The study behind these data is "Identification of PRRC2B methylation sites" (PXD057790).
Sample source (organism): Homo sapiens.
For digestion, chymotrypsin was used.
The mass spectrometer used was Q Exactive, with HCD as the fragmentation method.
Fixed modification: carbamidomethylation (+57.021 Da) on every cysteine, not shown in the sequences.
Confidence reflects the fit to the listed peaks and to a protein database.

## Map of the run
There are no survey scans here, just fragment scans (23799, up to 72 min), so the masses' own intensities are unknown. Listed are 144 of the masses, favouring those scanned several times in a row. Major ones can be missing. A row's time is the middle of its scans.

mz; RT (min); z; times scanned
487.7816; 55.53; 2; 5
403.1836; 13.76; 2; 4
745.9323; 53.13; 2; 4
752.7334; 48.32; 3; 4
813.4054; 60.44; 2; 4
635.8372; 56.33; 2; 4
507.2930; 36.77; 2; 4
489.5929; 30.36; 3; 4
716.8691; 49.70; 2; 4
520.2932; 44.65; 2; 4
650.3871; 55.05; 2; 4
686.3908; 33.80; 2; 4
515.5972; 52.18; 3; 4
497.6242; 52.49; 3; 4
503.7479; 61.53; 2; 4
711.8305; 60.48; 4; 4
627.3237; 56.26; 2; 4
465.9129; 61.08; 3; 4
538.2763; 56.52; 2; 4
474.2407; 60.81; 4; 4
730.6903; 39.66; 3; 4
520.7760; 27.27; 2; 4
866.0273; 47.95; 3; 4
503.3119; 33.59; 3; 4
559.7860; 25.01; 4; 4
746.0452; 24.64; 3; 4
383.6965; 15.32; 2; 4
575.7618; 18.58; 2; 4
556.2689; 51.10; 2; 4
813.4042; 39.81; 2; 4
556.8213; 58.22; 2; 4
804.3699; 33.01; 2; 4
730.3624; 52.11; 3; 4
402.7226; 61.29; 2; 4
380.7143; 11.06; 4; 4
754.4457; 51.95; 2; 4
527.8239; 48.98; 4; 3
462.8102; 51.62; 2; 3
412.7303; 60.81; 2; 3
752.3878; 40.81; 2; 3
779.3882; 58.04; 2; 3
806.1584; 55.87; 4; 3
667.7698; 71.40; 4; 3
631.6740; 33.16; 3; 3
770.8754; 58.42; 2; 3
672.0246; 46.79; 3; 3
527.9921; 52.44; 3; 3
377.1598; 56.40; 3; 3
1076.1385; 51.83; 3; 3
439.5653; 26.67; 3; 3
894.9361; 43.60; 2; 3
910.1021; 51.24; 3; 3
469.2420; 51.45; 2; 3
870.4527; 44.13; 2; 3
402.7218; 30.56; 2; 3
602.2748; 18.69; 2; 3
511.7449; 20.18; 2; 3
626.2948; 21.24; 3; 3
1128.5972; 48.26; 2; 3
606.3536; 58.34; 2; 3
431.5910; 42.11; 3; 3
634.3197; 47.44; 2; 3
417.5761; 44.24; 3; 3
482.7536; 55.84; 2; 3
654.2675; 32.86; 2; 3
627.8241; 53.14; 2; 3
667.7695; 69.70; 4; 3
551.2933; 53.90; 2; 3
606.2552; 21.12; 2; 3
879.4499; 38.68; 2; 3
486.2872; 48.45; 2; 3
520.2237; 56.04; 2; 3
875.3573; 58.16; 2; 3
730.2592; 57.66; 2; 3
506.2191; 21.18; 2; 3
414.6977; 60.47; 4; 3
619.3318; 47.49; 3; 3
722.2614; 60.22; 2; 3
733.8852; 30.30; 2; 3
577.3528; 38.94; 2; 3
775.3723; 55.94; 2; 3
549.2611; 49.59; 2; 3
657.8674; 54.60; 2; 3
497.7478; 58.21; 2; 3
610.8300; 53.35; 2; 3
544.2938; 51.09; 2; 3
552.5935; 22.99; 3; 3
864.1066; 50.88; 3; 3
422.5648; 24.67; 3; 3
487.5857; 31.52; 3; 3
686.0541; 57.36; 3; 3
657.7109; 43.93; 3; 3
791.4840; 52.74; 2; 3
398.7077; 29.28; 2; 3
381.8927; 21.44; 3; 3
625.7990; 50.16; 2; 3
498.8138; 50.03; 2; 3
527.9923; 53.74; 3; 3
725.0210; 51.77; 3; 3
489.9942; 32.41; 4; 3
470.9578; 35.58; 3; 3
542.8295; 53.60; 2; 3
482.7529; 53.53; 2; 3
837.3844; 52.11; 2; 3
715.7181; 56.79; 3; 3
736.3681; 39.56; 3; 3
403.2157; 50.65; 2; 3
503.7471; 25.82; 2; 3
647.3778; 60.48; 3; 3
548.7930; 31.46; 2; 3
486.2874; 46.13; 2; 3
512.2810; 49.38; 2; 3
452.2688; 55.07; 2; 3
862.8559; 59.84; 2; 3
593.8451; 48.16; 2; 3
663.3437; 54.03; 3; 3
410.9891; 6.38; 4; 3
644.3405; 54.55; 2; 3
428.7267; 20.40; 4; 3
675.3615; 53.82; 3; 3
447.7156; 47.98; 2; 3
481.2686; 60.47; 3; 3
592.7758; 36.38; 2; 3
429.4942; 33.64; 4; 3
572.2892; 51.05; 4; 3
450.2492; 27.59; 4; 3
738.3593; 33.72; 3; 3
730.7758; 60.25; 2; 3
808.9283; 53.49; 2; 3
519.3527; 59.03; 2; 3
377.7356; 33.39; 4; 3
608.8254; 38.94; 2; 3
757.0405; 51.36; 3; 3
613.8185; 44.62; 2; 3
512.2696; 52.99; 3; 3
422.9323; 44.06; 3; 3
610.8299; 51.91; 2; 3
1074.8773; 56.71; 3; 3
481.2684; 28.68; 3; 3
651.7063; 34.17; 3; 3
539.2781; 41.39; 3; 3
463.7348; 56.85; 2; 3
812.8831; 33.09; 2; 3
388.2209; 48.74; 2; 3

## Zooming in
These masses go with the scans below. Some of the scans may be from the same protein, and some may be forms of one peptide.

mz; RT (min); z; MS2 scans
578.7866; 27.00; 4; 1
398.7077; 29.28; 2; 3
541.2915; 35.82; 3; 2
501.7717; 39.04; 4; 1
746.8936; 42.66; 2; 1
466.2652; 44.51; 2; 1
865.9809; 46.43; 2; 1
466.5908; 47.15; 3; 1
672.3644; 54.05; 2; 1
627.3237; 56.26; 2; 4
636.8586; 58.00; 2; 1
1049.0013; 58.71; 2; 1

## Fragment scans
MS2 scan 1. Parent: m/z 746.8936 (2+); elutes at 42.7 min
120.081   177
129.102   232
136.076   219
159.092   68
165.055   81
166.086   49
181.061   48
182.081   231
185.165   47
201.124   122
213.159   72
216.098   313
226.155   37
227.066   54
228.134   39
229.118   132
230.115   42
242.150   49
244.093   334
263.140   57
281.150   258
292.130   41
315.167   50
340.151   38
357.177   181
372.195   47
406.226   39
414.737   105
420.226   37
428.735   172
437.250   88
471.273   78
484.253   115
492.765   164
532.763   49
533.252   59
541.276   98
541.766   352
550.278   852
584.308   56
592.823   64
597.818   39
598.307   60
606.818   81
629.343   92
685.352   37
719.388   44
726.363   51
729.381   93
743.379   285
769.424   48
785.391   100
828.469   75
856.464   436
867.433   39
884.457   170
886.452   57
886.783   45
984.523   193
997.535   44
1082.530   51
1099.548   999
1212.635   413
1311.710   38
Peptide: SQVRASNLQDLVY [very strong, 99%]
Matched peaks: 182.08 y1 | 281.15 y2 | 216.10 b2 | 315.17 b3 | 629.34 b6 | 743.38 b7 | 372.20 b7^2 | 856.46 b8 | 428.74 b8^2 | 984.52 b9 | 492.77 b9^2 | 1099.55 b10 | 550.28 b10^2 | 1212.64 b11 | 606.82 b11^2 | 1311.71 b12 | 263.14 y2-H2O | 420.23 b8-NH3^2 | 484.25 b9-NH3^2 | 1082.53 b10-NH3 | 541.28 b10-H2O^2 | 541.77 b10-NH3^2 | 597.82 b11-H2O^2 | 598.31 b11-NH3^2 | 828.47 a8 | 185.17 LV-CO internal | 201.12 DL-CO internal | 213.16 LV internal | 228.13 QV internal | 229.12 DL internal | 242.15 LQ internal | 244.09 QD internal | 357.18 LQD internal | 136.08 Imm-Y

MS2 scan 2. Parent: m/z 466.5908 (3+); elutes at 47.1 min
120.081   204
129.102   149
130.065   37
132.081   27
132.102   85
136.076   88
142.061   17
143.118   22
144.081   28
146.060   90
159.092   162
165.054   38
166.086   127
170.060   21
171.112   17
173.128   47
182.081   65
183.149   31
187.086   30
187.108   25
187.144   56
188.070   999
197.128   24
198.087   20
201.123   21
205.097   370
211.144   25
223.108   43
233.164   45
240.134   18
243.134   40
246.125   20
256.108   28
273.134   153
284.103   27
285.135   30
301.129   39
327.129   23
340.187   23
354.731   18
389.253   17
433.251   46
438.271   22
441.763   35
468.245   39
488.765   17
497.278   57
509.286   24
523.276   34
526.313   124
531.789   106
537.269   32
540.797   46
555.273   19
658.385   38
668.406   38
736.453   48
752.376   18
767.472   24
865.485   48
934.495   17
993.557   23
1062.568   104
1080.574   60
Peptide: KLFHPLEQSIW [very strong, 99%]
Matched peaks: 205.10 y1 | 389.25 b3 | 526.31 b4 | 736.45 b6 | 865.49 b7 | 433.25 b7^2 | 993.56 b8 | 497.28 b8^2 | 1080.57 b9 | 540.80 b9^2 | 187.09 y1-H2O | 509.29 b4-NH3 | 488.77 b8-NH3^2 | 1062.57 b9-H2O | 531.79 b9-H2O^2 | 340.19 PLE internal | 468.25 PLEQ internal | 555.27 PLEQS internal | 120.08 Imm-F | 159.09 Imm-W

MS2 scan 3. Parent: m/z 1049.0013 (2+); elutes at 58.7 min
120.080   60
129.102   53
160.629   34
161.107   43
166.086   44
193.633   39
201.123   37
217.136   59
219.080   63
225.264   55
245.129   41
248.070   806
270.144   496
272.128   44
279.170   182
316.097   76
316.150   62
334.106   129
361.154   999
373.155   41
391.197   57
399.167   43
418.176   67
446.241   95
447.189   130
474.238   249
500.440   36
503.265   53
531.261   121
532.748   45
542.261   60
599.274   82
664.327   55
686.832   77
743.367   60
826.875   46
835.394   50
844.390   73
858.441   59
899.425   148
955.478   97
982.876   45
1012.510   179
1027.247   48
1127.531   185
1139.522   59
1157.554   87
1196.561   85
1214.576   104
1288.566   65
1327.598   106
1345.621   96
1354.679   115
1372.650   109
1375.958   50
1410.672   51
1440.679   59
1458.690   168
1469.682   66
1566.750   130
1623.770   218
Peptide: SCIIGPN[Deamidated]GSGKSNVIDSMLF [strong, 95%]
Matched peaks: 166.09 y1 | 279.17 y2 | 1354.68 y13 | 1469.68 y14 | 1566.75 y15 | 1623.77 y16 | 248.07 b2 | 361.15 b3 | 474.24 b4 | 531.26 b5 | 1372.65 b14 | 686.83 b14^2 | 743.37 b15^2 | 844.39 b17^2 | 835.39 b17-H2O^2 | 446.24 a4 | 503.27 a5 | 217.14 ML-CO internal | 219.08 SM internal | 245.13 ML internal | 316.10 DSM-H2O internal | 316.15 IDS internal | 334.11 DSM internal | 447.19 IDSM internal | 120.08 Imm-F

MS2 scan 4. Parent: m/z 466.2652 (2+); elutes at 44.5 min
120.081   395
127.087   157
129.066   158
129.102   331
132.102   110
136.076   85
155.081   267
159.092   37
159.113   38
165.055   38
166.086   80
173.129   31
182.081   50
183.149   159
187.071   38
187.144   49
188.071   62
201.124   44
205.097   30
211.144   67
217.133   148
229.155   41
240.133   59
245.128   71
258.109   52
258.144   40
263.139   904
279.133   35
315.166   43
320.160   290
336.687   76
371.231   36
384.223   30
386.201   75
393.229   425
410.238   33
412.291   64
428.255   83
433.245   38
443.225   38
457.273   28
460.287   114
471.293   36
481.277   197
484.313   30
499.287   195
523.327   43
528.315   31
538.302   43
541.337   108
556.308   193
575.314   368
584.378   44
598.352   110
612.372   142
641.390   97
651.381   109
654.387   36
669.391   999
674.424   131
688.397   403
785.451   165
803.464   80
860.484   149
Peptide: AGEKILGPF [very strong, 99%]
Matched peaks: 166.09 y1 | 263.14 y2 | 320.16 y3 | 433.25 y4 | 674.42 y6 | 803.46 y7 | 860.48 y8 | 129.07 b2 | 258.11 b3 | 386.20 b4 | 499.29 b5 | 612.37 b6 | 669.39 b7 | 245.13 y2-H2O | 785.45 y7-H2O | 393.23 y7-H2O^2 | 481.28 b5-H2O | 651.38 b7-H2O | 471.29 a5 | 584.38 a6 | 127.09 GP-CO internal | 155.08 GP internal | 187.07 GE internal | 240.13 EK-H2O internal | 258.14 EK internal | 315.17 GEK internal | 371.23 EKI internal | 412.29 KILG internal | 484.31 EKIL internal | 120.08 Imm-F

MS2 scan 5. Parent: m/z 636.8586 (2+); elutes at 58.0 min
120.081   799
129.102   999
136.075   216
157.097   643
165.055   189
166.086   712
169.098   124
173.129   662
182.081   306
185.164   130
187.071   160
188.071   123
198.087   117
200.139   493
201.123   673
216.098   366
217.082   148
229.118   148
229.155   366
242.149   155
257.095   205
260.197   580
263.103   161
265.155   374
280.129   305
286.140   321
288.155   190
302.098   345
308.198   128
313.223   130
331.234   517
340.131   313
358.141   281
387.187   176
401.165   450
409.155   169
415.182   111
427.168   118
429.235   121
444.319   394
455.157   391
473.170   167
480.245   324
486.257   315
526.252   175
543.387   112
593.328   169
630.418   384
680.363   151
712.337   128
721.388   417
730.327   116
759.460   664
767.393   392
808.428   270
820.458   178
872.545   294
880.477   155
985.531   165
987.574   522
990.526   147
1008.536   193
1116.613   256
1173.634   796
Peptide: VGEDIESVIAKL [very strong, 99%]
Matched peaks: 260.20 y2 | 331.23 y3 | 444.32 y4 | 543.39 y5 | 630.42 y6 | 759.46 y7 | 872.55 y8 | 987.57 y9 | 1116.61 y10 | 1173.63 y11 | 157.10 b2 | 286.14 b3 | 401.17 b4 | 730.33 b7 | 313.22 y3-H2O | 129.10 a2 | 302.10 GED internal | 415.18 GEDI internal | 429.24 IESV internal
Further peaks fit a co-eluting peptide: TVSPPIGDLQVF/2 at m/z 636.84, with 166.09 y1 | 201.12 b2 | 265.16 y2 | 288.16 b3 | 767.39 b8 | 880.48 b9 | 985.53 y9 | 1008.54 b10

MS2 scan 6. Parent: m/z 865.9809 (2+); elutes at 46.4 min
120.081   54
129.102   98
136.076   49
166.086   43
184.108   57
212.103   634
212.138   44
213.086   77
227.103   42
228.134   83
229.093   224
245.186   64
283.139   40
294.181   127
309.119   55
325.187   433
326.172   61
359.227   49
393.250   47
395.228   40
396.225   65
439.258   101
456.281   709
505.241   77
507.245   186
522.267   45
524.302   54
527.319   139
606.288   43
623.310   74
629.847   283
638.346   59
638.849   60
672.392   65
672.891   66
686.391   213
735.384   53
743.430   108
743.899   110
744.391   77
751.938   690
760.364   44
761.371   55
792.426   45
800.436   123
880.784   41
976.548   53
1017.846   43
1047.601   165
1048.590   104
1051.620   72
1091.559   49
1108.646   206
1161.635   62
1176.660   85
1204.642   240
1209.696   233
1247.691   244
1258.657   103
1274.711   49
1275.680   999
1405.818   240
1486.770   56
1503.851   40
Peptide: GGNPPVTGPRSALAPNLL [very strong, 99%]
Matched peaks: 245.19 y2 | 359.23 y3 | 456.28 y4 | 527.32 y5 | 1051.62 y10 | 1108.65 y11 | 1209.70 y12 | 1405.82 y14 | 751.94 y15^2 | 229.09 b3 | 522.27 b6 | 623.31 b7 | 1091.56 b12 | 1204.64 b13 | 1275.68 b14 | 638.35 b14^2 | 1486.77 b16 | 743.90 b16^2 | 800.44 b17^2 | 439.26 y4-NH3 | 743.43 y15-NH3^2 | 309.12 b4-NH3 | 505.24 b6-NH3 | 606.29 b7-NH3 | 760.36 b9-NH3 | 1258.66 b14-NH3 | 735.38 b16-NH3^2 | 1247.69 a14 | 184.11 NP-CO internal | 212.10 NP internal | 228.13 NL internal | 283.14 APN internal | 294.18 PPV internal | 325.19 PNL internal | 395.23 PPVT internal | 396.23 LAPN internal | 638.85 b14^2 13C

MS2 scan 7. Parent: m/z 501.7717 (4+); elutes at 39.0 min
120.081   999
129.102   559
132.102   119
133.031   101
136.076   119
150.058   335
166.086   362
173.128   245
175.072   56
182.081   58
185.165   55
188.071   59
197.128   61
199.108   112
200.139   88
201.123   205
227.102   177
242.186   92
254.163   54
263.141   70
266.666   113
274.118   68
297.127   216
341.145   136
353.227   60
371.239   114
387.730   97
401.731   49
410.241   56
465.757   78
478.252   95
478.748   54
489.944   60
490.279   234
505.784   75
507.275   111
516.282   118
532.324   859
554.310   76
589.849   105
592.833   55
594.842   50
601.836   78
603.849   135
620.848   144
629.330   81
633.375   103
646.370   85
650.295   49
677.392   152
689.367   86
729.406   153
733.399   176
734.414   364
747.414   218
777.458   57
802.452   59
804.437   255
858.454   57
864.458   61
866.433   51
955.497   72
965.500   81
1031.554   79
Peptide: AKKMTEIQTPENTPRLF [very strong, 99%]
Matched peaks: 166.09 y1 | 532.32 y4 | 266.67 y4^2 | 633.38 y5 | 747.41 y6 | 200.14 b2 | 689.37 b6 | 802.45 b7 | 401.73 b7^2 | 465.76 b8^2 | 1031.55 b9 | 516.28 b9^2 | 629.33 b11^2 | 729.41 y6-H2O | 858.45 y7-H2O | 955.50 y8-H2O | 478.25 y8-H2O^2 | 478.75 y8-NH3^2 | 507.28 b9-H2O^2 | 199.11 TP internal | 227.10 PE internal | 254.16 PR internal | 341.15 PEN internal | 120.08 Imm-F

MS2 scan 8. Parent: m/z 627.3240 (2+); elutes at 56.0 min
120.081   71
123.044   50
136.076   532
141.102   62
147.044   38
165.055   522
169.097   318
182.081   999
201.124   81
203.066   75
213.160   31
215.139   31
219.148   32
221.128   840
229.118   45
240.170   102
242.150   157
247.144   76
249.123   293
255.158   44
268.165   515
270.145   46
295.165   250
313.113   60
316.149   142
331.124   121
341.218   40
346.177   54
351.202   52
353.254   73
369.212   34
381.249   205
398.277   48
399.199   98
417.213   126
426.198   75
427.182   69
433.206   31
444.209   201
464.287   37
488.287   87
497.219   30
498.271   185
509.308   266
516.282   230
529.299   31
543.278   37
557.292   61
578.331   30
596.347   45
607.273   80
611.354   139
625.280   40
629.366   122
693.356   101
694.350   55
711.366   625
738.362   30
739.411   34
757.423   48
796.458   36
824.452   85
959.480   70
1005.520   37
Peptide: TFPAVLQSDLY [very strong, 99%]
Matched peaks: 182.08 y1 | 295.17 y2 | 497.22 y4 | 625.28 y5 | 738.36 y6 | 1005.52 y9 | 249.12 b2 | 346.18 b3 | 417.21 b4 | 516.28 b5 | 629.37 b6 | 757.42 b7 | 959.48 b9 | 607.27 y5-H2O | 399.20 b4-H2O | 498.27 b5-H2O | 611.35 b6-H2O | 739.41 b7-H2O | 221.13 a2 | 488.29 a5 | 141.10 PA-CO internal | 169.10 PA internal | 201.12 DL-CO internal | 203.07 SD internal | 213.16 VL internal | 229.12 DL internal | 242.15 LQ internal | 268.17 PAV internal | 313.11 QSD-H2O internal | 316.15 SDL internal | 331.12 QSD internal | 341.22 VLQ internal | 381.25 PAVL internal | 444.21 LQSD internal | 509.31 PAVLQ internal | 120.08 Imm-F | 136.08 Imm-Y

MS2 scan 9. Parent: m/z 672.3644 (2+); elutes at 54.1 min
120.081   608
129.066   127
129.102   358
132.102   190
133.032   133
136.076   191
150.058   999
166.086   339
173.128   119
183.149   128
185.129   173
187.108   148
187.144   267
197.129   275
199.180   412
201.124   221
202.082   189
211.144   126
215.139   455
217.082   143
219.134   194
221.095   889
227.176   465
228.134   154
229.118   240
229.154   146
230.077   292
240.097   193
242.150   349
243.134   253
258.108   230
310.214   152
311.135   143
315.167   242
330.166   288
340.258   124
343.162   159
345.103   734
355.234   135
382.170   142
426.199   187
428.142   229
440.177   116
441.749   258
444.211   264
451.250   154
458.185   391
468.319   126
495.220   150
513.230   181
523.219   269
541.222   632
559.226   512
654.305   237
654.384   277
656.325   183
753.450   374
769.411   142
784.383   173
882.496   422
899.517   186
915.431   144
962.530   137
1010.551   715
Peptide: LILQGEVEQIAM [very strong, 99%]
Matched peaks: 150.06 y1 | 221.10 y2 | 227.18 b2 | 340.26 b3 | 468.32 b4 | 654.38 b6 | 753.45 b7 | 882.50 b8 | 1010.55 b9 | 199.18 a2 | 355.23 ILQ internal

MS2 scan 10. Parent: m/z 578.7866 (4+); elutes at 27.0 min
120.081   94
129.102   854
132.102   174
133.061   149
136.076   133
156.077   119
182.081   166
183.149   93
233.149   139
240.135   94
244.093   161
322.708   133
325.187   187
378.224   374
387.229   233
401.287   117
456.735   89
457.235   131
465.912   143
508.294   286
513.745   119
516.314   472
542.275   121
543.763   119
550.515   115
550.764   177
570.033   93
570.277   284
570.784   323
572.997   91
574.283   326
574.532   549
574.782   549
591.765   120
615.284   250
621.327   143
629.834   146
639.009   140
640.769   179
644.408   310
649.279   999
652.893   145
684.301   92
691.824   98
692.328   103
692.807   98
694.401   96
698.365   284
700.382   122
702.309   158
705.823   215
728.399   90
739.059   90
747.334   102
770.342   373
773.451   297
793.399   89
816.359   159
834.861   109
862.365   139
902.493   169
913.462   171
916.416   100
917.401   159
Peptide: ANRSGESNTHQDIEEKDRLL [very strong, 99%]
Matched peaks: 132.10 y1 | 401.29 y3 | 516.31 y4 | 644.41 y5 | 322.71 y5^2 | 773.45 y6 | 387.23 y6^2 | 902.49 y7 | 508.29 y8^2 | 629.83 y10^2 | 698.37 y11^2 | 465.91 y11^3 | 615.28 b6 | 702.31 b7 | 816.36 b8 | 917.40 b9 | 591.77 b11^2 | 649.28 b12^2 | 705.82 b13^2 | 770.34 b14^2 | 834.86 b15^2 | 378.22 y6-H2O^2 | 621.33 y10-NH3^2 | 684.30 b7-H2O | 640.77 b12-NH3^2 | 574.28 parent-H2O^4 | 574.53 parent-NH3^4 | 244.09 QD internal | 574.78 parent-NH3^4 13C

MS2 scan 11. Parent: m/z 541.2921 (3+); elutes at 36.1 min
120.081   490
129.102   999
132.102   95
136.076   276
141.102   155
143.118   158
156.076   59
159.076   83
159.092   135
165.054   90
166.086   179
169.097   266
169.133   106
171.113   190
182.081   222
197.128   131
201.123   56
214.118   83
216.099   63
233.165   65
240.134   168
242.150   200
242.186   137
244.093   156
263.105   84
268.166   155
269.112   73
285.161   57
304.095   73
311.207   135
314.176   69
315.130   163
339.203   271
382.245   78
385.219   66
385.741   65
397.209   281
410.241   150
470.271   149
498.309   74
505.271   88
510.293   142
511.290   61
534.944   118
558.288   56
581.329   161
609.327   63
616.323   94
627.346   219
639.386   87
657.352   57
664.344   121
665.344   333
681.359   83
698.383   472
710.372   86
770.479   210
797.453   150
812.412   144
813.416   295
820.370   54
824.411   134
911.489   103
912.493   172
Peptide: KQQLEAVNEAIKSY at M+1 [very strong, 99%]
Matched peaks: 182.08 y1 | 269.11 y2 | 397.21 y3 | 510.29 y4 | 581.33 y5 | 710.37 y6 | 824.41 y7 | 385.22 b3 | 498.31 b4 | 627.35 b5 | 314.18 b5^2 | 698.38 b6 | 797.45 b7 | 911.49 b8 | 240.13 b2-NH3 | 120.08 b2-H2O^2 | 681.36 b6-NH3 | 315.13 NEA internal | 136.08 Imm-Y | 912.49 b8 13C

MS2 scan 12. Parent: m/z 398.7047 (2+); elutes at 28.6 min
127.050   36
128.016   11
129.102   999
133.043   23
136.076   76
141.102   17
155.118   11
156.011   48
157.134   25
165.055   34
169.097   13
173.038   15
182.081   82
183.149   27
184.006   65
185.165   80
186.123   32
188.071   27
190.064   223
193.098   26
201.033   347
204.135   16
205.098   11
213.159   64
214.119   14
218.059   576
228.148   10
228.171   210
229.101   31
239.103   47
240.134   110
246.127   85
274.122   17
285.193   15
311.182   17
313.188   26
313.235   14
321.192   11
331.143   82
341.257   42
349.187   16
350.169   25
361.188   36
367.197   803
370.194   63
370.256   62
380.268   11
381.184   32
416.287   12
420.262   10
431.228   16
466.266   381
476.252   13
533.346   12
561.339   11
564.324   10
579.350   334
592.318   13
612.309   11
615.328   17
Peptide: GCLVKGY [very strong, 99%]
Matched peaks: 182.08 y1 | 239.10 y2 | 367.20 y3 | 466.27 y4 | 579.35 y5 | 370.19 y6^2 | 218.06 b2 | 331.14 b3 | 615.33 b6 | 349.19 y3-H2O | 350.17 y3-NH3 | 190.06 a2 | 185.17 LV-CO internal | 186.12 KG internal | 213.16 LV internal | 228.17 VK internal | 246.13 CL-CO internal | 274.12 CL internal | 285.19 VKG internal | 341.26 LVK internal | 133.04 Imm-C(cam) | 136.08 Imm-Y

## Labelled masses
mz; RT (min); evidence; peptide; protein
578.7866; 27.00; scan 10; ANRSGESNTHQDIEEKDRLL; CLPX
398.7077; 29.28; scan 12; GCLVKGY; -
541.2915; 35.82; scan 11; KQQLEAVNEAIKSY at M+1; SMC2
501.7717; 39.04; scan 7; AKKMTEIQTPENTPRLF; SMC4
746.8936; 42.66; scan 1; SQVRASNLQDLVY; SMC2
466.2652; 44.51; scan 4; AGEKILGPF; SMC4
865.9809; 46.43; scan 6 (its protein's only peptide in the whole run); GGNPPVTGPRSALAPNLL; POLR1G (rests on one peptide)
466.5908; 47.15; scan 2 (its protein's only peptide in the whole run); KLFHPLEQSIW; OSBPL8 (rests on one peptide)
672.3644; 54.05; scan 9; LILQGEVEQIAM; SMC4
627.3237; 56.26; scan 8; TFPAVLQSDLY; -
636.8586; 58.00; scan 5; VGEDIESVIAKL; CLPX
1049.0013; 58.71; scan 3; SCIIGPN[Deamidated]GSGKSNVIDSMLF; SMC4

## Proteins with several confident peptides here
- Scans 1 and 11: 2 peptides of Structural maintenance of chromosomes protein 2 (SMC2, O95347). These scans cover residues 55-67 and 837-850 of its 1197 residues.
- Scans 3, 4, 7 and 9: 4 peptides of Structural maintenance of chromosomes protein 4 (SMC4, Q9NTJ3). These scans cover residues 96-104, 109-128, 226-237 and 678-694 of its 1288 residues.
- Scans 5 and 10: 2 peptides of ATP-dependent clpX-like chaperone, mitochondrial (CLPX, O76031). These scans cover residues 328-339 and 460-479 of its 633 residues.